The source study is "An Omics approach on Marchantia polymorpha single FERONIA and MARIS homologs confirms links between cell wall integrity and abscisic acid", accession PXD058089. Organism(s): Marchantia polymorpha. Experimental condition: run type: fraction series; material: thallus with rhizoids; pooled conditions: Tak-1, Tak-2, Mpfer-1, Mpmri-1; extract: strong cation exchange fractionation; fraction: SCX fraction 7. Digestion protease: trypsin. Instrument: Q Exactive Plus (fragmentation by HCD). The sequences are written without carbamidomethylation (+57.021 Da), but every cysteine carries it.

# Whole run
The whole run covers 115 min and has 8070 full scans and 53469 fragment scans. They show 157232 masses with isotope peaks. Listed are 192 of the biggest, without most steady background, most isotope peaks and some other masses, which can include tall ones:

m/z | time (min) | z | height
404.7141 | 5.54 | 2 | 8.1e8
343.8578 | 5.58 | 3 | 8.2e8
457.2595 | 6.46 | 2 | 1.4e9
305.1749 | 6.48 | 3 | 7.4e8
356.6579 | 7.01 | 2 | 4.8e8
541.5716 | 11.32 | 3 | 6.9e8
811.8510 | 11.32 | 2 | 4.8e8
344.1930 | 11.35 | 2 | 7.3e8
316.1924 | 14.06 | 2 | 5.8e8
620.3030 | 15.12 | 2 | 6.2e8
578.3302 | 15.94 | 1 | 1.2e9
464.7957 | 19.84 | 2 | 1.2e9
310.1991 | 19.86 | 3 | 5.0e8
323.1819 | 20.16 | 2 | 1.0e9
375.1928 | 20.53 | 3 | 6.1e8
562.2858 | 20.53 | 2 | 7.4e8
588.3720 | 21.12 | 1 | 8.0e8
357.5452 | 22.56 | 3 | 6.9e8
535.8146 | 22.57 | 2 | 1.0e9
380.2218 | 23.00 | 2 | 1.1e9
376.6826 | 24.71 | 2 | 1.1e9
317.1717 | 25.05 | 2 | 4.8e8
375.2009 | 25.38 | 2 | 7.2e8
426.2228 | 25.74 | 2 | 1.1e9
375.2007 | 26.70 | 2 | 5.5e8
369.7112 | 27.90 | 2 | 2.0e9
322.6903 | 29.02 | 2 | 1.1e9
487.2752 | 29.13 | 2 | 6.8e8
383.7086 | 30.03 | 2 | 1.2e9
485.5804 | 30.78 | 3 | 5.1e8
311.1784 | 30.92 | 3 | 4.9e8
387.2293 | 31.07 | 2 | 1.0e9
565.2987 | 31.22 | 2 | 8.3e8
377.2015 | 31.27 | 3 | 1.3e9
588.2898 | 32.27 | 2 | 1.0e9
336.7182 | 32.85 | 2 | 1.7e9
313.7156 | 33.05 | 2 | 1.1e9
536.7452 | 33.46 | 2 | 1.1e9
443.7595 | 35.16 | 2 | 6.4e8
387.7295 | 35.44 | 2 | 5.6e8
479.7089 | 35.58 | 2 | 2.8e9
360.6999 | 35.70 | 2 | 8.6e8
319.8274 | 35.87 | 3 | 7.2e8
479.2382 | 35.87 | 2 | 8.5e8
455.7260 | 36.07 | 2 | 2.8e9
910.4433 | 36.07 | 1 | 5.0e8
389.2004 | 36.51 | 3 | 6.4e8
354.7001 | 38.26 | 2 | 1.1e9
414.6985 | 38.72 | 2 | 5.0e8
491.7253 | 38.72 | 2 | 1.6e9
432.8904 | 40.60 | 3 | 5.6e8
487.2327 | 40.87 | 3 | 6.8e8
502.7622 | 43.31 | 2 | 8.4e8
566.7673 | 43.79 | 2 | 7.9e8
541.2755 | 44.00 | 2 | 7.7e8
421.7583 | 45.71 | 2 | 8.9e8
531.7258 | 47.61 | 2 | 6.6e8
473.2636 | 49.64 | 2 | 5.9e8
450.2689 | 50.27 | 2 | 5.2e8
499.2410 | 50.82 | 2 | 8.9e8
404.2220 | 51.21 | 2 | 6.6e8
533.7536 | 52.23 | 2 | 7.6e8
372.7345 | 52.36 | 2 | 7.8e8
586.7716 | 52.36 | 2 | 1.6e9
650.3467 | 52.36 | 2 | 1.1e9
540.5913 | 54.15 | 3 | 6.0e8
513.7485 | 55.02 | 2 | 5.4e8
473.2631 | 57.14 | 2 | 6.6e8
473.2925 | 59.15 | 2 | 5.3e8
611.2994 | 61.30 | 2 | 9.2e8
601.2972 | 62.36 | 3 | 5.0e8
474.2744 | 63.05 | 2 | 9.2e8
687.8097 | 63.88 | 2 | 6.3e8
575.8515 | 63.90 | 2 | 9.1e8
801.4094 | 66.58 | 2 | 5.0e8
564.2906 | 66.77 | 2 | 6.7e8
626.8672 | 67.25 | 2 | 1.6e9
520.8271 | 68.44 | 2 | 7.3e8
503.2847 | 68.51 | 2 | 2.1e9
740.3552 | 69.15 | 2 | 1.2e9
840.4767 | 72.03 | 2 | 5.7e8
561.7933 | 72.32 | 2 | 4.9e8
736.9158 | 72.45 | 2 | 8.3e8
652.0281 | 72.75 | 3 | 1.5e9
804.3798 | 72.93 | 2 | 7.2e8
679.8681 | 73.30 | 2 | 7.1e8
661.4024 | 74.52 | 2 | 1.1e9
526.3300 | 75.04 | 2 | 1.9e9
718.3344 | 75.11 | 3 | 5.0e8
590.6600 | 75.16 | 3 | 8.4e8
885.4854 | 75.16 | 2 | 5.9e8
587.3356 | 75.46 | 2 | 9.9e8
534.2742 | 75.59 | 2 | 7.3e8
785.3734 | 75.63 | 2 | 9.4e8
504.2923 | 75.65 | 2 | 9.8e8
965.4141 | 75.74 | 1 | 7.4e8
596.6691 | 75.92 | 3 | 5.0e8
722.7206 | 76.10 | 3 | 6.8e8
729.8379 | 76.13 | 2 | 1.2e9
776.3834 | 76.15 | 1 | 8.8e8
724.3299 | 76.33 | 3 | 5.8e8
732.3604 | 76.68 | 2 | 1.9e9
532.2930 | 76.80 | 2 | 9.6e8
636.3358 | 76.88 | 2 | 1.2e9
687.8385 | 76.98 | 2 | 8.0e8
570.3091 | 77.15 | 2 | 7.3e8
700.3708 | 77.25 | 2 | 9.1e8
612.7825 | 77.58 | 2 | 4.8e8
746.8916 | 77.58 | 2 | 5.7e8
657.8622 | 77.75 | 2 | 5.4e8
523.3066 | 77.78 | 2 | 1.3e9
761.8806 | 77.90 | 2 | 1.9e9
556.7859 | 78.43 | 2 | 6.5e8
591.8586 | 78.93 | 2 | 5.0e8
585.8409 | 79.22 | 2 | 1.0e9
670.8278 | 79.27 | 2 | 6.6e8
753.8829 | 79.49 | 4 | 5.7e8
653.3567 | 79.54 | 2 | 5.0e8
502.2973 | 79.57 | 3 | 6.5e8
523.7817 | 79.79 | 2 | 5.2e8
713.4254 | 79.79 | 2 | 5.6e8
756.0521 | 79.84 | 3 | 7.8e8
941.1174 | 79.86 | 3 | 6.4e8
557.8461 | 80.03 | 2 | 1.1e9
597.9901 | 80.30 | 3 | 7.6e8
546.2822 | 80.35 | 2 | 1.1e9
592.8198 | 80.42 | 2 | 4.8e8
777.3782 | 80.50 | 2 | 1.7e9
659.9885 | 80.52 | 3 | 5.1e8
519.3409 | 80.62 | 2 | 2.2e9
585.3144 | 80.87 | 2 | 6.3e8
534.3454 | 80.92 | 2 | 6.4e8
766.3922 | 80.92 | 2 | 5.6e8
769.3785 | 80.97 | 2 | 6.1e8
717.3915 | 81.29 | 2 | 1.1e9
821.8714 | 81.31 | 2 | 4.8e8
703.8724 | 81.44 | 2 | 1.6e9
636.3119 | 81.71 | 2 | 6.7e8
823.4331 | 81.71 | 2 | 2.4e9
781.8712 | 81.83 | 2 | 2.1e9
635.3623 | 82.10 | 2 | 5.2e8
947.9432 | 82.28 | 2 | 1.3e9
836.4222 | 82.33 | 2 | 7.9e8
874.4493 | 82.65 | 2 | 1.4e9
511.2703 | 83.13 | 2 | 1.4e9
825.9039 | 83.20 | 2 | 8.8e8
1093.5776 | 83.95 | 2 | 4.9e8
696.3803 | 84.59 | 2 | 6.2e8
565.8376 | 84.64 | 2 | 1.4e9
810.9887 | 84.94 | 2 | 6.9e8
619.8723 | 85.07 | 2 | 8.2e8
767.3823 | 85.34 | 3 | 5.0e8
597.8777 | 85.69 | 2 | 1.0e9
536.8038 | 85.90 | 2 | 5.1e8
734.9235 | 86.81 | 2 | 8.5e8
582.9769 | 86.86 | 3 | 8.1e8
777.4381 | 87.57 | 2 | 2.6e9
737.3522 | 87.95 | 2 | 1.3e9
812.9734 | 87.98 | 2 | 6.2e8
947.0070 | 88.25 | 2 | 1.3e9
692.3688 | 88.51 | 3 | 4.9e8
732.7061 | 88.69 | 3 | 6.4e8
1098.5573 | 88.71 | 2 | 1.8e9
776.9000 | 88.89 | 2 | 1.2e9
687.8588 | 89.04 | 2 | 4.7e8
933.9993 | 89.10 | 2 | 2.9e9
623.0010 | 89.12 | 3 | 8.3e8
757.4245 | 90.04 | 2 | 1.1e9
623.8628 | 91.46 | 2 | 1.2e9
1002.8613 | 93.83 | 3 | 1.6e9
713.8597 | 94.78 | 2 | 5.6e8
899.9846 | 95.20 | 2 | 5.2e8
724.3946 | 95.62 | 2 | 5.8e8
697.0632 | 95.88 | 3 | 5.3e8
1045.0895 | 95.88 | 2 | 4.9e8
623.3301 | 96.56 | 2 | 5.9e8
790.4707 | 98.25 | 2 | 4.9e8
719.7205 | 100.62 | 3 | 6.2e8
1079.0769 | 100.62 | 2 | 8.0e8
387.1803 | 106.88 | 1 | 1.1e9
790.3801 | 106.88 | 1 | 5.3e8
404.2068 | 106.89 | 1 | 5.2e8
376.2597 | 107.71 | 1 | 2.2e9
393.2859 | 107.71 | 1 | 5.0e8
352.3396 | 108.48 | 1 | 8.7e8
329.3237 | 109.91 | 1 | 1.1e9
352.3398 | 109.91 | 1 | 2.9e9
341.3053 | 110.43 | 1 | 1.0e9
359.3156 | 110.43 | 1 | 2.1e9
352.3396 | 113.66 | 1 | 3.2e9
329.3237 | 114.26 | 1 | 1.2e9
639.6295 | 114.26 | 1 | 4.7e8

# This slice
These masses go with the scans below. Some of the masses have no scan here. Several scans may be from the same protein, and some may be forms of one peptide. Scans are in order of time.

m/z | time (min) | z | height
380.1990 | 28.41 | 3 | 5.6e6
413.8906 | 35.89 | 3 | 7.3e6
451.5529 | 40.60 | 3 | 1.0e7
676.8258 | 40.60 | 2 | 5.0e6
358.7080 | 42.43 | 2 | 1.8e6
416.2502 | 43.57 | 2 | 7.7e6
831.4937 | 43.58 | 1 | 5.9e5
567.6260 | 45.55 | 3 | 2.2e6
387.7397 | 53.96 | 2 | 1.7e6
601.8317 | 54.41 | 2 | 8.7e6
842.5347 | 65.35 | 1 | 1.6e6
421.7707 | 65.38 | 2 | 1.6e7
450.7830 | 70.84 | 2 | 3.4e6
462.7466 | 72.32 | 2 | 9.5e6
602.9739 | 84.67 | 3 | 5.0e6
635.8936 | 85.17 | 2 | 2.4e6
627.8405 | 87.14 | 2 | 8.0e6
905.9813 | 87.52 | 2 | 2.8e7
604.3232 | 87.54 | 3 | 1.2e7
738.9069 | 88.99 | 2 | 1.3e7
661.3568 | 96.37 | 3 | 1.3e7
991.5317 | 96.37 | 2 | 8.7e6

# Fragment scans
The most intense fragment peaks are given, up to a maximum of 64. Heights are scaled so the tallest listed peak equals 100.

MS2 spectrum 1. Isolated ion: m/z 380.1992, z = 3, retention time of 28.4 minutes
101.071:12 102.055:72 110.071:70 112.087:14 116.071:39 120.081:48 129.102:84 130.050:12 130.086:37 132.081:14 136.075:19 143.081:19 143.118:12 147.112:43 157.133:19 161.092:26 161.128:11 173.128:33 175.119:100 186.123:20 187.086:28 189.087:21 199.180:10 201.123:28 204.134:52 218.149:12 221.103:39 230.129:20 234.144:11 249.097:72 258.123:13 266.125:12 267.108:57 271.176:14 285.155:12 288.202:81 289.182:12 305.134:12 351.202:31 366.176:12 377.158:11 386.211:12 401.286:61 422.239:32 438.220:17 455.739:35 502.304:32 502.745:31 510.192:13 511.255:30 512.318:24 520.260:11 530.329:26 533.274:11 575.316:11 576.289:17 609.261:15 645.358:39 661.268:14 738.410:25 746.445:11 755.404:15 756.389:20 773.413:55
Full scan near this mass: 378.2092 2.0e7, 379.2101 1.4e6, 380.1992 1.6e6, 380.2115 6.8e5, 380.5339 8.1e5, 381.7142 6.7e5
Match: VEHQDELLR
Match confidence: 99%
Matched peaks:
101.071 12 immonium Q
102.055 72 immonium E
110.071 70 immonium H
112.087 14 immonium R-NH3
116.071 39 n/a
120.081 48 n/a
129.102 84 n/a
130.050 12 n/a
130.086 37 n/a
132.081 14 n/a
136.075 19 n/a
143.081 19 n/a
143.118 12 n/a
147.112 43 n/a
157.133 19 n/a
161.092 26 n/a
161.128 11 n/a
173.128 33 n/a
175.119 100 y1+
186.123 20 n/a
187.086 28 n/a
189.087 21 n/a
199.180 10 n/a
201.123 28 a2+
204.134 52 n/a
218.149 12 n/a
221.103 39 n/a
230.129 20 n/a
234.144 11 n/a
249.097 72 n/a
258.123 13 n/a
266.125 12 n/a
267.108 57 n/a
271.176 14 y2-NH3+
285.155 12 n/a
288.202 81 y2+
289.182 12 n/a
305.134 12 b5++
351.202 31 n/a
366.176 12 b3+
377.158 11 n/a
386.211 12 n/a
401.286 61 y3+
422.239 32 n/a
438.220 17 n/a
455.739 35 y7++
502.304 32 n/a
502.745 31 n/a
510.192 13 internal-EHQD
511.255 30 y8-H2O++
512.318 24 y4-H2O+
520.260 11 y8++
530.329 26 y4+
533.274 11 n/a
575.316 11 n/a
576.289 17 n/a
609.261 15 b5+
645.358 39 y5+
661.268 14 n/a
738.410 25 n/a
746.445 11 n/a
755.404 15 y6-H2O+
756.389 20 y6-NH3+
773.413 55 y6+

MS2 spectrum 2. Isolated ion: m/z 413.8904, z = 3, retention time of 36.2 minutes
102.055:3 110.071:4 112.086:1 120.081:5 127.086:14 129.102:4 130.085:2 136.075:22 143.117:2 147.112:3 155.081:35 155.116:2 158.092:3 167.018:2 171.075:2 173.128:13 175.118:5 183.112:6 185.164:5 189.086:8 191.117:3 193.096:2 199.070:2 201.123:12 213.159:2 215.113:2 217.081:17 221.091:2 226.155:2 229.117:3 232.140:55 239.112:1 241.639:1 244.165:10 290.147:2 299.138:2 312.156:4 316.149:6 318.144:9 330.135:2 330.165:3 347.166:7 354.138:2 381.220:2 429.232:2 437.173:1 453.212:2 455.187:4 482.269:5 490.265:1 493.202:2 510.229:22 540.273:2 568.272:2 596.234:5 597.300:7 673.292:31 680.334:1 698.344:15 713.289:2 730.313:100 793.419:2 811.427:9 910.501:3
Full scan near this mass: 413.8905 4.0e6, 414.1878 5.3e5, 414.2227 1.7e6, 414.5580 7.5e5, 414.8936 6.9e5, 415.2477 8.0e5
Match: LSEVLTDTHPK
Match confidence: 99%
Matched peaks:
102.055 3 immonium E
110.071 4 immonium H
112.086 1 n/a
120.081 5 n/a
127.086 14 n/a
129.102 4 y1-H2O+
130.085 2 y1-NH3+
136.075 22 n/a
143.117 2 n/a
147.112 3 y1+
155.081 35 n/a
155.116 2 n/a
158.092 3 n/a
167.018 2 n/a
171.075 2 n/a
173.128 13 a2+
175.118 5 n/a
183.112 6 b2-H2O+
185.164 5 n/a
189.086 8 n/a
191.117 3 y3++
193.096 2 n/a
199.070 2 n/a
201.123 12 b2+
213.159 2 n/a
215.113 2 n/a
217.081 17 n/a
221.091 2 n/a
226.155 2 y2-H2O+
229.117 3 n/a
232.140 55 n/a
239.112 1 n/a
241.639 1 y4++
244.165 10 y2+
290.147 2 y5-H2O++
299.138 2 n/a
312.156 4 b3-H2O+
316.149 6 internal-SEV
318.144 9 n/a
330.135 2 n/a
330.165 3 b3+
347.166 7 n/a
354.138 2 internal-DTH
381.220 2 y3+
429.232 2 b4+
437.173 1 n/a
453.212 2 n/a
455.187 4 internal-TDTH
482.269 5 y4+
490.265 1 n/a
493.202 2 n/a
510.229 22 n/a
540.273 2 n/a
568.272 2 n/a
596.234 5 n/a
597.300 7 y5+
673.292 31 n/a
680.334 1 y6-H2O+
698.344 15 y6+
713.289 2 n/a
730.313 100 n/a
793.419 2 y7-H2O+
811.427 9 y7+
910.501 3 y8+

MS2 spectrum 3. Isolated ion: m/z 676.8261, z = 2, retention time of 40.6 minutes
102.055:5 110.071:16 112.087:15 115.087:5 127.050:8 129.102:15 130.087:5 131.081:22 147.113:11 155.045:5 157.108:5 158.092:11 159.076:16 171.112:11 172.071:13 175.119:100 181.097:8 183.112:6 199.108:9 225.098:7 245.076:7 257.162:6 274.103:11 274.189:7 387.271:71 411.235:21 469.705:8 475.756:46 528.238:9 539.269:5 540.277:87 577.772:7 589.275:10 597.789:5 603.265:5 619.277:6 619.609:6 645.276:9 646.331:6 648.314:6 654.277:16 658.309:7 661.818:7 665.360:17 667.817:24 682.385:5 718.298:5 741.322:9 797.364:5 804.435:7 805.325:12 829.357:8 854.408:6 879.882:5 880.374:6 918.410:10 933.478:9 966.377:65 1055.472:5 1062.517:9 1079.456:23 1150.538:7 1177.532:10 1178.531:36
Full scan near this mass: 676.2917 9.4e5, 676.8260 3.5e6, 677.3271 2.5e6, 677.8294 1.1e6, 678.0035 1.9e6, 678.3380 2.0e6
Match: SADEERYDLVR
Match confidence: 99%
Matched peaks:
102.055 5 immonium E
110.071 16 n/a
112.087 15 immonium R-NH3
115.087 5 n/a
127.050 8 n/a
129.102 15 n/a
130.087 5 n/a
131.081 22 a2+
147.113 11 n/a
155.045 5 n/a
157.108 5 y1-H2O+
158.092 11 y1-NH3+
159.076 16 b2+
171.112 11 n/a
172.071 13 n/a
175.119 100 y1+
181.097 8 n/a
183.112 6 n/a
199.108 9 n/a
225.098 7 n/a
245.076 7 internal-DE
257.162 6 y2-NH3+
274.103 11 b3+
274.189 7 y2+
387.271 71 y3+
411.235 21 y6++
469.705 8 n/a
475.756 46 y7++
528.238 9 n/a
539.269 5 n/a
540.277 87 y8++
577.772 7 n/a
589.275 10 y9-NH3++
597.789 5 y9++
603.265 5 n/a
619.277 6 n/a
619.609 6 n/a
645.276 9 n/a
646.331 6 n/a
648.314 6 n/a
654.277 16 n/a
658.309 7 n/a
661.818 7 n/a
665.360 17 y5+
667.817 24 precursor-H2O++
682.385 5 n/a
718.298 5 n/a
741.322 9 n/a
797.364 5 n/a
804.435 7 y6-NH3+
805.325 12 n/a
829.357 8 n/a
854.408 6 n/a
879.882 5 n/a
880.374 6 n/a
918.410 10 n/a
933.478 9 y7-NH3+
966.377 65 b8+
1055.472 5 n/a
1062.517 9 y8-NH3+
1079.456 23 b9+
1150.538 7 a10+
1177.532 10 n/a
1178.531 36 b10+
Apparently also in the isolation window: GNPTVECDVHLSDGSM[Oxidation]HR [z=3] - 172.071 b2+, 603.265 y5+, 718.298 y6+, 805.325 y7+, 918.410 y8+, 1055.472 y9+

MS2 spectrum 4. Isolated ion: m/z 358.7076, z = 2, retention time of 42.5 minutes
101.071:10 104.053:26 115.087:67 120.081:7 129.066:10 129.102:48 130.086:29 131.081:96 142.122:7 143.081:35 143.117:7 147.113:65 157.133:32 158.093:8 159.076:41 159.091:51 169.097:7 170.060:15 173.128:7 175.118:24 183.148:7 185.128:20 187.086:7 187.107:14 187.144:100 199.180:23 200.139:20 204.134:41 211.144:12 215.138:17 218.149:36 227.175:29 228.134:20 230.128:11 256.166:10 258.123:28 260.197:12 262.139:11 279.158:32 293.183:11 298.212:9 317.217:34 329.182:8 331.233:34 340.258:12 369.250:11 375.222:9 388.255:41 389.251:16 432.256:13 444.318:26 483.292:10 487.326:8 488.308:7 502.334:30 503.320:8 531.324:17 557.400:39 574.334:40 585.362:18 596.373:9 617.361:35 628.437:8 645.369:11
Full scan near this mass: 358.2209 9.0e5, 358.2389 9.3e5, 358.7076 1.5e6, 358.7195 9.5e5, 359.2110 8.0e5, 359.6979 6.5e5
Match: AAWALGK
Match confidence: 99%
Matched peaks:
101.071 10 n/a
104.053 26 n/a
115.087 67 a2+
120.081 7 n/a
129.066 10 n/a
129.102 48 y1-H2O+
130.086 29 y1-NH3+
131.081 96 n/a
142.122 7 n/a
143.081 35 b2+
143.117 7 n/a
147.113 65 y1+
157.133 32 n/a
158.093 8 n/a
159.076 41 n/a
159.091 51 immonium W
169.097 7 n/a
170.060 15 n/a
173.128 7 n/a
175.118 24 n/a
183.148 7 n/a
185.128 20 n/a
187.086 7 n/a
187.107 14 y2-NH3+
187.144 100 n/a
199.180 23 n/a
200.139 20 n/a
204.134 41 y2+
211.144 12 n/a
215.138 17 n/a
218.149 36 n/a
227.175 29 n/a
228.134 20 n/a
230.128 11 n/a
256.166 10 n/a
258.123 28 n/a
260.197 12 n/a
262.139 11 n/a
279.158 32 y5-NH3++
293.183 11 n/a
298.212 9 n/a
317.217 34 y3+
329.182 8 n/a
331.233 34 n/a
340.258 12 n/a
369.250 11 n/a
375.222 9 n/a
388.255 41 y4+
389.251 16 n/a
432.256 13 n/a
444.318 26 n/a
483.292 10 n/a
487.326 8 n/a
488.308 7 n/a
502.334 30 n/a
503.320 8 n/a
531.324 17 n/a
557.400 39 n/a
574.334 40 y5+
585.362 18 n/a
596.373 9 n/a
617.361 35 n/a
628.437 8 n/a
645.369 11 y6+

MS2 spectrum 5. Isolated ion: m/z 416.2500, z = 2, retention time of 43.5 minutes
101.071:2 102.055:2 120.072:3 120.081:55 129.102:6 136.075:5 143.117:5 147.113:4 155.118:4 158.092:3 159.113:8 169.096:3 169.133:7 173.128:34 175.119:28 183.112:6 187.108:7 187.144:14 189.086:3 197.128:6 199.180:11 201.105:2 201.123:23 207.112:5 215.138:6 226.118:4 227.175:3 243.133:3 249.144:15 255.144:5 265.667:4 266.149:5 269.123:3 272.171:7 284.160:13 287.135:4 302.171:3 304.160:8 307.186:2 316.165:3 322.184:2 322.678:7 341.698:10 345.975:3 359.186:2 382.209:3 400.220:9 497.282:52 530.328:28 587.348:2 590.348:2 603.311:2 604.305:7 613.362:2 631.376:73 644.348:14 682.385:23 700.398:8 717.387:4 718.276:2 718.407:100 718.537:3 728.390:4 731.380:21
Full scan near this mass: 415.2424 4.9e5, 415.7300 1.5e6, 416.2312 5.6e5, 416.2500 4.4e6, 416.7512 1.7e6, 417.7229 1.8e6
Match: ISTILER
Match confidence: 98%
Matched peaks:
101.071 2 n/a
102.055 2 immonium E
120.072 3 n/a
120.081 55 n/a
129.102 6 n/a
136.075 5 n/a
143.117 5 n/a
147.113 4 n/a
155.118 4 n/a
158.092 3 y1-NH3+
159.113 8 n/a
169.096 3 n/a
169.133 7 n/a
173.128 34 a2+
175.119 28 y1+
183.112 6 b2-H2O+
187.108 7 n/a
187.144 14 internal-TI-CO
189.086 3 internal-ST
197.128 6 internal-TI-H2O
199.180 11 internal-IL-CO
201.105 2 n/a
201.123 23 b2+
207.112 5 n/a
215.138 6 internal-TI
226.118 4 n/a
227.175 3 internal-IL
243.133 3 internal-LE
249.144 15 n/a
255.144 5 n/a
265.667 4 y4++
266.149 5 n/a
269.123 3 n/a
272.171 7 n/a
284.160 13 b3-H2O+
287.135 4 y2-NH3+
302.171 3 b3+
304.160 8 y2+
307.186 2 y5-H2O++
316.165 3 n/a
322.184 2 n/a
322.678 7 n/a
341.698 10 n/a
345.975 3 n/a
359.186 2 n/a
382.209 3 n/a
400.220 9 y3-NH3+
497.282 52 n/a
530.328 28 y4+
587.348 2 n/a
590.348 2 n/a
603.311 2 n/a
604.305 7 n/a
613.362 2 y5-H2O+
631.376 73 y5+
644.348 14 n/a
682.385 23 n/a
700.398 8 y6-H2O+
717.387 4 n/a
718.276 2 n/a
718.407 100 y6+
718.537 3 n/a
728.390 4 n/a
731.380 21 n/a

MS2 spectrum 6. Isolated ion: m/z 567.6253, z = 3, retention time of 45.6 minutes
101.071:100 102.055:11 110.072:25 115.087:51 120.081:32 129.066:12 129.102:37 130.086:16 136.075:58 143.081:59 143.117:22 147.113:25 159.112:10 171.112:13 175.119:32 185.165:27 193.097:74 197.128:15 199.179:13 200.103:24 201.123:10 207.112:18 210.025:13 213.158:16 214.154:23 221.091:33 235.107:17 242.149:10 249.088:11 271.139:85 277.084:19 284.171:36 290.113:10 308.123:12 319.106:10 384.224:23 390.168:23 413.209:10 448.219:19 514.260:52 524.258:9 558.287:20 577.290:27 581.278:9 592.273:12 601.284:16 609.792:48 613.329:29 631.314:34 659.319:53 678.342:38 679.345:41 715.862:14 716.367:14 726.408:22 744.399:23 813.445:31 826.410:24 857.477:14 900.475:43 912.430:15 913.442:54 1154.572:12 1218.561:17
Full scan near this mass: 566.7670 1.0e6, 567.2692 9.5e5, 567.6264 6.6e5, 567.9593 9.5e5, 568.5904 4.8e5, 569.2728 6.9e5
Match: AAQIVGNM[Oxidation]SSLVTEHK
Match confidence: 99%
Matched peaks:
101.071 100 immonium Q
102.055 11 immonium E
110.072 25 immonium H
115.087 51 a2+
120.081 32 n/a
129.066 12 n/a
129.102 37 y1-H2O+
130.086 16 y1-NH3+
136.075 58 n/a
143.081 59 b2+
143.117 22 n/a
147.113 25 y1+
159.112 10 n/a
171.112 13 n/a
175.119 32 n/a
185.165 27 internal-IV-CO
193.097 74 n/a
197.128 15 n/a
199.179 13 n/a
200.103 24 internal-AQ
201.123 10 internal-SL
207.112 18 y3++
210.025 13 n/a
213.158 16 internal-IV
214.154 23 internal-QI-CO
221.091 33 n/a
235.107 17 n/a
242.149 10 internal-QI
249.088 11 n/a
271.139 85 b3+
277.084 19 n/a
284.171 36 y2+
290.113 10 n/a
308.123 12 n/a
319.106 10 internal-GNM[Oxidation]
384.224 23 b4+
390.168 23 n/a
413.209 10 y3+
448.219 19 n/a
514.260 52 y4+
524.258 9 y9++
558.287 20 n/a
577.290 27 n/a
581.278 9 y10++
592.273 12 n/a
601.284 16 y11-NH3++
609.792 48 y11++
613.329 29 y5+
631.314 34 n/a
659.319 53 y12++
678.342 38 n/a
679.345 41 n/a
715.862 14 y13++
716.367 14 y13++ M+1
726.408 22 y6+
744.399 23 n/a
813.445 31 y7+
826.410 24 n/a
857.477 14 n/a
900.475 43 y8+
912.430 15 n/a
913.442 54 n/a
1154.572 12 y11-CH4SO+
1218.561 17 y11+

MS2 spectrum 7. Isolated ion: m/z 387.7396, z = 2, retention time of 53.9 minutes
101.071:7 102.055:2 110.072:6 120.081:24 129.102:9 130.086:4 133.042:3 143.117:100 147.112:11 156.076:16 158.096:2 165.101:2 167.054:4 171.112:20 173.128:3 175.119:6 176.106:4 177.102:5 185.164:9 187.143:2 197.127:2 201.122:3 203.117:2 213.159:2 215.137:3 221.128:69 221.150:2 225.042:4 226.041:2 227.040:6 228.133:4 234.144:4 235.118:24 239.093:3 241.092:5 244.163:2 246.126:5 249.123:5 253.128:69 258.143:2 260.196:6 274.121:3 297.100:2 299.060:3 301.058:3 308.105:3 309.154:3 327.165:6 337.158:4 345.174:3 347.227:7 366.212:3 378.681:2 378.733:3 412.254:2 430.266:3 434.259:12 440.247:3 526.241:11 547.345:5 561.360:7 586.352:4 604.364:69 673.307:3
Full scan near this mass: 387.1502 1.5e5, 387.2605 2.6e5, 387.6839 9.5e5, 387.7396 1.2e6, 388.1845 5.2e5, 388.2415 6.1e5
Match: GLGLSSLK
Match confidence: 99%
Matched peaks:
101.071 7 n/a
102.055 2 n/a
110.072 6 n/a
120.081 24 n/a
129.102 9 y1-H2O+
130.086 4 y1-NH3+
133.042 3 n/a
143.117 100 a2+
147.112 11 y1+
156.076 16 n/a
158.096 2 n/a
165.101 2 n/a
167.054 4 n/a
171.112 20 b2+
173.128 3 n/a
175.119 6 n/a
176.106 4 n/a
177.102 5 n/a
185.164 9 n/a
187.143 2 n/a
197.127 2 n/a
201.122 3 n/a
203.117 2 n/a
213.159 2 n/a
215.137 3 n/a
221.128 69 n/a
221.150 2 n/a
225.042 4 n/a
226.041 2 n/a
227.040 6 n/a
228.133 4 b3+
234.144 4 n/a
235.118 24 n/a
239.093 3 n/a
241.092 5 n/a
244.163 2 n/a
246.126 5 n/a
249.123 5 n/a
253.128 69 n/a
258.143 2 internal-GLS
260.196 6 y2+
274.121 3 n/a
297.100 2 n/a
299.060 3 n/a
301.058 3 n/a
308.105 3 n/a
309.154 3 n/a
327.165 6 n/a
337.158 4 n/a
345.174 3 internal-GLSS
347.227 7 y3+
366.212 3 n/a
378.681 2 n/a
378.733 3 precursor-H2O++
412.254 2 n/a
430.266 3 n/a
434.259 12 y4+
440.247 3 n/a
526.241 11 n/a
547.345 5 y5+
561.360 7 n/a
586.352 4 y6-H2O+
604.364 69 y6+
673.307 3 n/a

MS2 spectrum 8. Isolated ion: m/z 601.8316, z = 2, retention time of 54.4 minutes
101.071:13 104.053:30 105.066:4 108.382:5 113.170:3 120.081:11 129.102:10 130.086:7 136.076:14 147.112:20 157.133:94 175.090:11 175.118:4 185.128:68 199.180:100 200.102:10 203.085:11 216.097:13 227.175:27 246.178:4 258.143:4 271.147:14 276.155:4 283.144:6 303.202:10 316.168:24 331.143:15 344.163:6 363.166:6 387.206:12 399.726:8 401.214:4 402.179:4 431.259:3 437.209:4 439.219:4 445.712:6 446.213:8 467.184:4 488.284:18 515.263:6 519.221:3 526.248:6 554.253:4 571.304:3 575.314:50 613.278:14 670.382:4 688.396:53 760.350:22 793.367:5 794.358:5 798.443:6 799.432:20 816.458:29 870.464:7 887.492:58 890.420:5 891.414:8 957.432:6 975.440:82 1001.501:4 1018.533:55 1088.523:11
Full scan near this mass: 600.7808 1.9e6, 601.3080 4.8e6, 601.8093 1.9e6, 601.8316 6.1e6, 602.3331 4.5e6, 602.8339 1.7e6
Match: AIMAQLSGQGVK
Match confidence: 99%
Matched peaks:
101.071 13 immonium Q
104.053 30 immonium M
105.066 4 n/a
108.382 5 n/a
113.170 3 n/a
120.081 11 n/a
129.102 10 y1-H2O+
130.086 7 y1-NH3+
136.076 14 n/a
147.112 20 y1+
157.133 94 a2+
175.090 11 internal-MA-CO
175.118 4 n/a
185.128 68 b2+
199.180 100 n/a
200.102 10 internal-AQ
203.085 11 internal-MA
216.097 13 n/a
227.175 27 n/a
246.178 4 y2+
258.143 4 internal-LSG
271.147 14 n/a
276.155 4 n/a
283.144 6 n/a
303.202 10 y3+
316.168 24 b3+
331.143 15 internal-MAQ
344.163 6 n/a
363.166 6 n/a
387.206 12 b4+
399.726 8 y8-H2O++
401.214 4 n/a
402.179 4 n/a
431.259 3 y4+
437.209 4 n/a
439.219 4 n/a
445.712 6 n/a
446.213 8 n/a
467.184 4 n/a
488.284 18 y5+
515.263 6 b5+
519.221 3 n/a
526.248 6 n/a
554.253 4 n/a
571.304 3 n/a
575.314 50 y6+
613.278 14 n/a
670.382 4 y7-H2O+
688.396 53 y7+
760.350 22 n/a
793.367 5 n/a
794.358 5 n/a
798.443 6 y8-H2O+
799.432 20 y8-NH3+
816.458 29 y8+
870.464 7 y9-NH3+
887.492 58 y9+
890.420 5 n/a
891.414 8 n/a
957.432 6 n/a
975.440 82 n/a
1001.501 4 y10-NH3+
1018.533 55 y10+
1088.523 11 n/a
Apparently also in the isolation window: IISQFSSYEK [z=2] - 227.175 b2+, 276.155 y2+, 439.219 y3+, 526.248 y4+, 613.278 y5+, 760.350 y6+, 975.440 y8+, 1088.523 y9+

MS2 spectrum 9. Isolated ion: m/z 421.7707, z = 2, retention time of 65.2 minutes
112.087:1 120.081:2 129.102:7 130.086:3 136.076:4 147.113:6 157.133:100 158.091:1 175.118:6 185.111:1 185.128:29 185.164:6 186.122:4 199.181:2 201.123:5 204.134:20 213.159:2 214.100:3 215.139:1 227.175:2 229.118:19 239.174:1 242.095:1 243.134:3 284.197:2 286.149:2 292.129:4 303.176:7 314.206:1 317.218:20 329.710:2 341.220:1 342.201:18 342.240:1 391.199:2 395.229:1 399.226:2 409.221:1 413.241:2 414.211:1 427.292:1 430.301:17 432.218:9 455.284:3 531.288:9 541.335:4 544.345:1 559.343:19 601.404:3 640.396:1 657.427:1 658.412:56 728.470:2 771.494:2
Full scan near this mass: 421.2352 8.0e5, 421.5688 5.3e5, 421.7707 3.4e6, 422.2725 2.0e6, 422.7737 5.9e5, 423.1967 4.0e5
Match: AIVEILGK
Match confidence: 99%
Matched peaks:
112.087 1 n/a
120.081 2 n/a
129.102 7 y1-H2O+
130.086 3 y1-NH3+
136.076 4 n/a
147.113 6 y1+
157.133 100 a2+
158.091 1 n/a
175.118 6 n/a
185.111 1 n/a
185.128 29 b2+
185.164 6 internal-IV-CO
186.122 4 y2-H2O+
199.181 2 internal-IL-CO
201.123 5 internal-VE-CO
204.134 20 y2+
213.159 2 internal-IV
214.100 3 n/a
215.139 1 internal-EI-CO
227.175 2 internal-IL
229.118 19 internal-VE
239.174 1 n/a
242.095 1 n/a
243.134 3 internal-EI
284.197 2 b3+
286.149 2 n/a
292.129 4 n/a
303.176 7 n/a
314.206 1 n/a
317.218 20 y3+
329.710 2 y6++
341.220 1 n/a
342.201 18 internal-IVE
342.240 1 n/a
391.199 2 n/a
395.229 1 b4-H2O+
399.226 2 n/a
409.221 1 n/a
413.241 2 b4+
414.211 1 n/a
427.292 1 n/a
430.301 17 y4+
432.218 9 n/a
455.284 3 internal-IVEI
531.288 9 n/a
541.335 4 y5-H2O+
544.345 1 n/a
559.343 19 y5+
601.404 3 n/a
640.396 1 y6-H2O+
657.427 1 n/a
658.412 56 y6+
728.470 2 n/a
771.494 2 y7+

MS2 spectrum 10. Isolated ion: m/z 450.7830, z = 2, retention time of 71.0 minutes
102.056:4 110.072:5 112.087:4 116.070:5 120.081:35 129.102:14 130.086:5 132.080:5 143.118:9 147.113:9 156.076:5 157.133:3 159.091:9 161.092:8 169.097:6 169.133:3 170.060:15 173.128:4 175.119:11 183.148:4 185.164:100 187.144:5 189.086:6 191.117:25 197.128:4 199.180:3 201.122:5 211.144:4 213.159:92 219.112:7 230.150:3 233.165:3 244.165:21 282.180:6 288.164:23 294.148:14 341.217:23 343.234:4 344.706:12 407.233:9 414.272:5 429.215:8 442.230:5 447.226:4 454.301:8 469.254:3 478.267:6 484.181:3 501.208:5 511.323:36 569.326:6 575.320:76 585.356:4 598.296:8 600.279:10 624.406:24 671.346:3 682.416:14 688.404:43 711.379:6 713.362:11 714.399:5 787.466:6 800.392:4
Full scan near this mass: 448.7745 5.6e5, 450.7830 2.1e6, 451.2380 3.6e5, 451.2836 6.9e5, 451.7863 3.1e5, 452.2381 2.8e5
Match: LVLPALM[Oxidation]K
Match confidence: 99%
Matched peaks:
102.056 4 n/a
110.072 5 n/a
112.087 4 n/a
116.070 5 n/a
120.081 35 n/a
129.102 14 y1-H2O+
130.086 5 y1-NH3+
132.080 5 n/a
143.118 9 n/a
147.113 9 y1+
156.076 5 n/a
157.133 3 n/a
159.091 9 n/a
161.092 8 n/a
169.097 6 internal-PA
169.133 3 n/a
170.060 15 n/a
173.128 4 n/a
175.119 11 n/a
183.148 4 internal-LP-CO
185.164 100 a2+
187.144 5 n/a
189.086 6 n/a
191.117 25 n/a
197.128 4 n/a
199.180 3 n/a
201.122 5 n/a
211.144 4 internal-LP
213.159 92 b2+
219.112 7 n/a
230.150 3 y2-CH4SO+
233.165 3 n/a
244.165 21 n/a
282.180 6 internal-LPA
288.164 23 y5++
294.148 14 y2+
341.217 23 n/a
343.234 4 y3-CH4SO+
344.706 12 y6++
407.233 9 y3+
414.272 5 y4-CH4SO+
429.215 8 internal-PALM[Oxidation]
442.230 5 n/a
447.226 4 n/a
454.301 8 n/a
469.254 3 n/a
478.267 6 y4+
484.181 3 n/a
501.208 5 n/a
511.323 36 y5-CH4SO+
569.326 6 n/a
575.320 76 y5+
585.356 4 n/a
598.296 8 n/a
600.279 10 n/a
624.406 24 y6-CH4SO+
671.346 3 n/a
682.416 14 n/a
688.404 43 y6+
711.379 6 n/a
713.362 11 n/a
714.399 5 n/a
787.466 6 y7+
800.392 4 n/a

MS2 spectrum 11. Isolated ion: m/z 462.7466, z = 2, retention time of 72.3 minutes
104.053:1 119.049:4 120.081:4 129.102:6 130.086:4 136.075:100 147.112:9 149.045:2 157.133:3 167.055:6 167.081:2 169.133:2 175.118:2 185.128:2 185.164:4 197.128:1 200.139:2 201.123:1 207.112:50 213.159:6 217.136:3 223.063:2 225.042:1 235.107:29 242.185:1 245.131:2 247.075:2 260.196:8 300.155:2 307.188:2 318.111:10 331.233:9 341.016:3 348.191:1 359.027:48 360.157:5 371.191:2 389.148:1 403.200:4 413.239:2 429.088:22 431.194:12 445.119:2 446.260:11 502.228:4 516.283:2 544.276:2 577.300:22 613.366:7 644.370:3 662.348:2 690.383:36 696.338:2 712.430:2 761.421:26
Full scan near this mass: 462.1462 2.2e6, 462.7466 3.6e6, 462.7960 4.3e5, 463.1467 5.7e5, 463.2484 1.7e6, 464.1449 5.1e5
Match: YAIMDALK
Match confidence: 99%
Matched peaks:
104.053 1 immonium M
119.049 4 n/a
120.081 4 n/a
129.102 6 y1-H2O+
130.086 4 y1-NH3+
136.075 100 immonium Y
147.112 9 y1+
149.045 2 n/a
157.133 3 internal-AI-CO
167.055 6 n/a
167.081 2 n/a
169.133 2 n/a
175.118 2 n/a
185.128 2 internal-AI
185.164 4 n/a
197.128 1 n/a
200.139 2 n/a
201.123 1 n/a
207.112 50 a2+
213.159 6 n/a
217.136 3 internal-IM-CO
223.063 2 n/a
225.042 1 n/a
235.107 29 b2+
242.185 1 y2-H2O+
245.131 2 internal-IM
247.075 2 internal-MD
260.196 8 y2+
300.155 2 internal-DAL
307.188 2 n/a
318.111 10 internal-MDA
331.233 9 y3+
341.016 3 n/a
348.191 1 b3+
359.027 48 n/a
360.157 5 internal-IMD
371.191 2 n/a
389.148 1 n/a
403.200 4 n/a
413.239 2 n/a
429.088 22 n/a
431.194 12 internal-AIMD
445.119 2 n/a
446.260 11 y4+
502.228 4 n/a
516.283 2 n/a
544.276 2 n/a
577.300 22 y5+
613.366 7 n/a
644.370 3 n/a
662.348 2 n/a
690.383 36 y6+
696.338 2 n/a
712.430 2 n/a
761.421 26 y7+

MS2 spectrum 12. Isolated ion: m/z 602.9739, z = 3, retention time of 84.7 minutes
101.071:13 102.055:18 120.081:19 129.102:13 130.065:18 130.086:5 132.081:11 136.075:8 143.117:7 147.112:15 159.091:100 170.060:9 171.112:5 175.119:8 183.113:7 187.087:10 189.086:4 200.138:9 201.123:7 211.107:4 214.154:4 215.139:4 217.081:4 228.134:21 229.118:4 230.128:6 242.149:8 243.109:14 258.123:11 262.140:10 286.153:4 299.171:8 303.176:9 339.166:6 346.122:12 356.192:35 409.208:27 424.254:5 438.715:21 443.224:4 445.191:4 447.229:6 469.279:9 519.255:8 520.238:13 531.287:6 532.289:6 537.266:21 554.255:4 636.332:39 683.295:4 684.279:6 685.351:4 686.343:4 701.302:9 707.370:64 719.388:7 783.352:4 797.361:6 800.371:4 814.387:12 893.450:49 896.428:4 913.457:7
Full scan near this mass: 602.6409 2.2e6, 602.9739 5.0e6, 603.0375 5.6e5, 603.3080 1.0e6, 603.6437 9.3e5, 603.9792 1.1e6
Match: unknown

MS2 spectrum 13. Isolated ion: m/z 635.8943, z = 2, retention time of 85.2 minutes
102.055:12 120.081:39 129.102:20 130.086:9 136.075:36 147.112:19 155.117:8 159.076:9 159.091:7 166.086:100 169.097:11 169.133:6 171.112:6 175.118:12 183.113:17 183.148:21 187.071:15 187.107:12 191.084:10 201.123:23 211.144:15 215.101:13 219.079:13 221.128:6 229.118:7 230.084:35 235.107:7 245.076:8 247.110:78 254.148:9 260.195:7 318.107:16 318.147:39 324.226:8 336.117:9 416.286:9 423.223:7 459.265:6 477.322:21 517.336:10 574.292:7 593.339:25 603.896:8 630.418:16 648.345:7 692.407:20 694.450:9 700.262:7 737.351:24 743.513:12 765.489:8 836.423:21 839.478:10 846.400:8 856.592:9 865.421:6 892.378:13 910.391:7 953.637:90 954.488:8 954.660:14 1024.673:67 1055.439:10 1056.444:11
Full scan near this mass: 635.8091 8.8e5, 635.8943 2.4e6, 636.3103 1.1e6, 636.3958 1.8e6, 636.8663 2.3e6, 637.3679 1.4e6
Match: VM[Oxidation]APLILTGVIK
Match confidence: 99%
Matched peaks:
102.055 12 n/a
120.081 39 n/a
129.102 20 y1-H2O+
130.086 9 y1-NH3+
136.075 36 n/a
147.112 19 y1+
155.117 8 n/a
159.076 9 n/a
159.091 7 n/a
166.086 100 n/a
169.097 11 n/a
169.133 6 n/a
171.112 6 n/a
175.118 12 n/a
183.113 17 b2-CH4SO+
183.148 21 n/a
187.071 15 n/a
187.107 12 n/a
191.084 10 n/a
201.123 23 n/a
211.144 15 n/a
215.101 13 n/a
219.079 13 n/a
221.128 6 n/a
229.118 7 n/a
230.084 35 n/a
235.107 7 n/a
245.076 8 n/a
247.110 78 b2+
254.148 9 b3-CH4SO+
260.195 7 y2+
318.107 16 n/a
318.147 39 b3+
324.226 8 internal-PLI
336.117 9 n/a
416.286 9 y4+
423.223 7 n/a
459.265 6 n/a
477.322 21 y9++
517.336 10 y5+
574.292 7 n/a
593.339 25 n/a
603.896 8 precursor-CH4SO++
630.418 16 y6+
648.345 7 n/a
692.407 20 n/a
694.450 9 n/a
700.262 7 n/a
737.351 24 n/a
743.513 12 n/a
765.489 8 n/a
836.423 21 n/a
839.478 10 n/a
846.400 8 n/a
856.592 9 y8+
865.421 6 n/a
892.378 13 n/a
910.391 7 n/a
953.637 90 y9+
954.488 8 n/a
954.660 14 n/a
1024.673 67 y10+
1055.439 10 n/a
1056.444 11 n/a

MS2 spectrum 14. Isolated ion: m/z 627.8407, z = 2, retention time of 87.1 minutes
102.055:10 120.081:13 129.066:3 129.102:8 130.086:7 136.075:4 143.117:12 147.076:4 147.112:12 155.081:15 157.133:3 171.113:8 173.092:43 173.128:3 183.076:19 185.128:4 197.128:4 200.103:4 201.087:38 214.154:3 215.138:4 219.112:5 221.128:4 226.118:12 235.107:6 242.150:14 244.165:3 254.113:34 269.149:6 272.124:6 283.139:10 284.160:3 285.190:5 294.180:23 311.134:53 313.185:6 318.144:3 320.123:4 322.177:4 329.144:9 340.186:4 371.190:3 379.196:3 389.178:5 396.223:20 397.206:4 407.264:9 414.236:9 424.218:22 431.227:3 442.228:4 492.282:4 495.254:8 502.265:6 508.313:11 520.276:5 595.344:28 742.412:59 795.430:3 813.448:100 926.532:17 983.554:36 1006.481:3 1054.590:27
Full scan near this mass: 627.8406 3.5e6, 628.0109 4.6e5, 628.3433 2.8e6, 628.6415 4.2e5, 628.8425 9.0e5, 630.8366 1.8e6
Match: EAAGLAFSTLFK
Match confidence: 99%
Matched peaks:
102.055 10 a1+
120.081 13 immonium F
129.066 3 internal-AG
129.102 8 y1-H2O+
130.086 7 y1-NH3+
136.075 4 n/a
143.117 12 internal-GL-CO
147.076 4 n/a
147.112 12 y1+
155.081 15 n/a
157.133 3 internal-LA-CO
171.113 8 internal-GL
173.092 43 a2+
173.128 3 n/a
183.076 19 b2-H2O+
185.128 4 internal-LA
197.128 4 internal-TL-H2O
200.103 4 internal-AAG
201.087 38 b2+
214.154 3 n/a
215.138 4 internal-TL
219.112 5 internal-AF
221.128 4 n/a
226.118 12 n/a
235.107 6 internal-FS
242.150 14 internal-AGL
244.165 3 n/a
254.113 34 b3-H2O+
269.149 6 n/a
272.124 6 b3+
283.139 10 n/a
284.160 3 n/a
285.190 5 n/a
294.180 23 y2+
311.134 53 b4-H2O+
313.185 6 internal-AAGL
318.144 3 n/a
320.123 4 n/a
322.177 4 n/a
329.144 9 b4+
340.186 4 n/a
371.190 3 n/a
379.196 3 n/a
389.178 5 n/a
396.223 20 n/a
397.206 4 n/a
407.264 9 y3+
414.236 9 a5+
424.218 22 b5-H2O+
431.227 3 n/a
442.228 4 b5+
492.282 4 y9++
495.254 8 b6-H2O+
502.265 6 n/a
508.313 11 y4+
520.276 5 n/a
595.344 28 y5+
742.412 59 y6+
795.430 3 y7-H2O+
813.448 100 y7+
926.532 17 y8+
983.554 36 y9+
1006.481 3 n/a
1054.590 27 y10+

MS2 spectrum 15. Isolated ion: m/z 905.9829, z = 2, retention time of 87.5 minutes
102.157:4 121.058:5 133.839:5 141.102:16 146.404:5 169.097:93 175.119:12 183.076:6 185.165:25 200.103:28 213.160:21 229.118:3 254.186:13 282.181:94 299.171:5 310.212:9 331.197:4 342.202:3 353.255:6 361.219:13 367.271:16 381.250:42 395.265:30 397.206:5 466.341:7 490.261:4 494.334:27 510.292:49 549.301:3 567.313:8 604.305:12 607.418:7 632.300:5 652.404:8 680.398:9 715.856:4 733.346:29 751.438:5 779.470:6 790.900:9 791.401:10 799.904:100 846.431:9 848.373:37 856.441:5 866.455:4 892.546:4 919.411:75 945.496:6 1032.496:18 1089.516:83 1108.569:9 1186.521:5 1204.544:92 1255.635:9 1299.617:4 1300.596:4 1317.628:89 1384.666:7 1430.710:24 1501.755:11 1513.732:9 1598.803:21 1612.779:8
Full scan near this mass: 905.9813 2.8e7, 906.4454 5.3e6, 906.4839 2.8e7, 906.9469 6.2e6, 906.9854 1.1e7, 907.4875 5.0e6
Match: VLPAILDGLADENESVR
Match confidence: 99%
Matched peaks:
102.157 4 n/a
121.058 5 n/a
133.839 5 n/a
141.102 16 internal-PA-CO
146.404 5 n/a
169.097 93 internal-PA
175.119 12 y1+
183.076 6 n/a
185.165 25 a2+
200.103 28 n/a
213.160 21 b2+
229.118 3 internal-LD
254.186 13 n/a
282.181 94 internal-LPA
299.171 5 n/a
310.212 9 b3+
331.197 4 n/a
342.202 3 internal-ILD
353.255 6 a4+
361.219 13 y3+
367.271 16 n/a
381.250 42 b4+
395.265 30 internal-LPAI
397.206 5 n/a
466.341 7 a5+
490.261 4 y4+
494.334 27 b5+
510.292 49 internal-PAILD
549.301 3 n/a
567.313 8 internal-PAILDG
604.305 12 y5+
607.418 7 b6+
632.300 5 n/a
652.404 8 n/a
680.398 9 n/a
715.856 4 y13++
733.346 29 y6+
751.438 5 n/a
779.470 6 b8+
790.900 9 y15-H2O++
791.401 10 y15-H2O++ M+1
799.904 100 y15++
846.431 9 n/a
848.373 37 y7+
856.441 5 y16++
866.455 4 n/a
892.546 4 b9+
919.411 75 y8+
945.496 6 n/a
1032.496 18 y9+
1089.516 83 y10+
1108.569 9 n/a
1186.521 5 n/a
1204.544 92 y11+
1255.635 9 n/a
1299.617 4 y12-H2O+
1300.596 4 y12-NH3+
1317.628 89 y12+
1384.666 7 n/a
1430.710 24 y13+
1501.755 11 y14+
1513.732 9 n/a
1598.803 21 y15+
1612.779 8 n/a
Apparently also in the isolation window: AQVEEFYVITWDSPK [z=2] - 200.103 b2+, 299.171 b3+, 331.197 y3+, 632.300 y5+, 846.431 y7+, 1108.569 y9+, 1255.635 y10+, 1612.779 y13+

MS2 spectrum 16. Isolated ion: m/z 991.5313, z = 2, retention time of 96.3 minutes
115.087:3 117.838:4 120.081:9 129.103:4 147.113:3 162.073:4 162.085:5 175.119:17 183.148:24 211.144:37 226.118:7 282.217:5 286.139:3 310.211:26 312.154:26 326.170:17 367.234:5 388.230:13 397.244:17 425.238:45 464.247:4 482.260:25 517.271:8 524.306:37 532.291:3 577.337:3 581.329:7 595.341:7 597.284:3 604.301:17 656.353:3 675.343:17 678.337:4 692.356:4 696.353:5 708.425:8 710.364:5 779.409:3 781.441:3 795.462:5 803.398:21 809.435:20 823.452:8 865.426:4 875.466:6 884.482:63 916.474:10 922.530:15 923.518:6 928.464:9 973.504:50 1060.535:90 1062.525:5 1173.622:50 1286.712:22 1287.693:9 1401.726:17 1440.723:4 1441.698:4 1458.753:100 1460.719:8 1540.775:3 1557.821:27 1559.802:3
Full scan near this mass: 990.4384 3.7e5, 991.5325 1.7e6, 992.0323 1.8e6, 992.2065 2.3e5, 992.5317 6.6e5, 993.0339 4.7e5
Match: VDPLVGDLLSGLQASEGGVR
Match confidence: 99%
Matched peaks:
115.087 3 n/a
117.838 4 n/a
120.081 9 n/a
129.103 4 n/a
147.113 3 n/a
162.073 4 n/a
162.085 5 n/a
175.119 17 y1+
183.148 24 internal-PL-CO
211.144 37 internal-PL
226.118 7 n/a
282.217 5 n/a
286.139 3 internal-GDL
310.211 26 internal-PLV
312.154 26 b3+
326.170 17 internal-DPL
367.234 5 internal-PLVG
388.230 13 y4+
397.244 17 a4+
425.238 45 b4+
464.247 4 n/a
482.260 25 internal-PLVGD
517.271 8 y5+
524.306 37 b5+
532.291 3 n/a
577.337 3 n/a
581.329 7 b6+
595.341 7 internal-PLVGDL
597.284 3 n/a
604.301 17 y6+
656.353 3 n/a
675.343 17 y7+
678.337 4 b7-H2O+
692.356 4 y14-H2O++
696.353 5 b7+
708.425 8 n/a
710.364 5 n/a
779.409 3 y16++
781.441 3 a8+
795.462 5 n/a
803.398 21 y8+
809.435 20 b8+
823.452 8 n/a
865.426 4 n/a
875.466 6 n/a
884.482 63 y18++
916.474 10 y9+
922.530 15 b9+
923.518 6 n/a
928.464 9 n/a
973.504 50 y10+
1060.535 90 y11+
1062.525 5 n/a
1173.622 50 y12+
1286.712 22 y13+
1287.693 9 n/a
1401.726 17 y14+
1440.723 4 n/a
1441.698 4 n/a
1458.753 100 y15+
1460.719 8 n/a
1540.775 3 n/a
1557.821 27 y16+
1559.802 3 n/a

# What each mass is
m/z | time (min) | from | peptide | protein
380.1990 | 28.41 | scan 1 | VEHQDELLR | Uncharacterized protein (A0A176W5B2)
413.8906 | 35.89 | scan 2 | LSEVLTDTHPK | TOG domain-containing protein (A0AAF6BR48)
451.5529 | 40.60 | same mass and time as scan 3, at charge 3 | SADEERYDLVR | TOG domain-containing protein (A0AAF6BR48)
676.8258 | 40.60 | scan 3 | SADEERYDLVR | TOG domain-containing protein (A0AAF6BR48)
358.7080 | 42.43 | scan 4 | AAWALGK | TOG domain-containing protein (A0AAF6BR48)
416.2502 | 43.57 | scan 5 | ISTILER | TOG domain-containing protein (A0AAF6BR48)
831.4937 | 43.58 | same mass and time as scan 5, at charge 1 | ISTILER | TOG domain-containing protein (A0AAF6BR48)
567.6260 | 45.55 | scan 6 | AAQIVGNM[Oxidation]SSLVTEHK | TOG domain-containing protein (A0AAF6BR48)
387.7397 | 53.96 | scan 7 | GLGLSSLK | TOG domain-containing protein (A0AAF6BR48)
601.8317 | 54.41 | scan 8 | AIMAQLSGQGVK | TOG domain-containing protein (A0AAF6BR48)
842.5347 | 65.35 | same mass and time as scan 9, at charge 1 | AIVEILGK | TOG domain-containing protein (A0AAF6BR48)
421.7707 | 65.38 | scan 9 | AIVEILGK | TOG domain-containing protein (A0AAF6BR48)
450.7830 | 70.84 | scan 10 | LVLPALM[Oxidation]K | TOG domain-containing protein (A0AAF6BR48)
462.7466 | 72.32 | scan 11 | YAIMDALK | TOG domain-containing protein (A0AAF6BR48)
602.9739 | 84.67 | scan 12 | no label | -
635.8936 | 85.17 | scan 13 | VM[Oxidation]APLILTGVIK | Uncharacterized protein (A0A176W5B2)
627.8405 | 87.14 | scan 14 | EAAGLAFSTLFK | TOG domain-containing protein (A0AAF6BR48)
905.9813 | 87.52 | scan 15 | VLPAILDGLADENESVR | TOG domain-containing protein (A0AAF6BR48)
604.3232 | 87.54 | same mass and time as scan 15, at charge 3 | VLPAILDGLADENESVR | TOG domain-containing protein (A0AAF6BR48)
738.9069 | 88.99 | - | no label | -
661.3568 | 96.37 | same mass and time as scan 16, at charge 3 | VDPLVGDLLSGLQASEGGVR | TOG domain-containing protein (A0AAF6BR48)
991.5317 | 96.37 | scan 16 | VDPLVGDLLSGLQASEGGVR | TOG domain-containing protein (A0AAF6BR48)

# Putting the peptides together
- Scans 1 and 13: 2 peptides of Uncharacterized protein (AXG93_1881s1240, A0A176W5B2). These scans cover residues 127-135 and 366-377 of its 1871 residues.
- Scans 2, 3, 4, 5, 6, 7, 8, 9, 10, 11, 14, 15 and 16: 13 peptides of TOG domain-containing protein (Mp_6g12110, A0AAF6BR48). These scans cover residues 1273-1283, 1304-1310, 1374-1381, 1383-1390, 1452-1471, 1510-1520, 1602-1617, 1744-1760, 1838-1845, 1989-2000, 2338-2344 and 2352-2371 of its 2631 residues.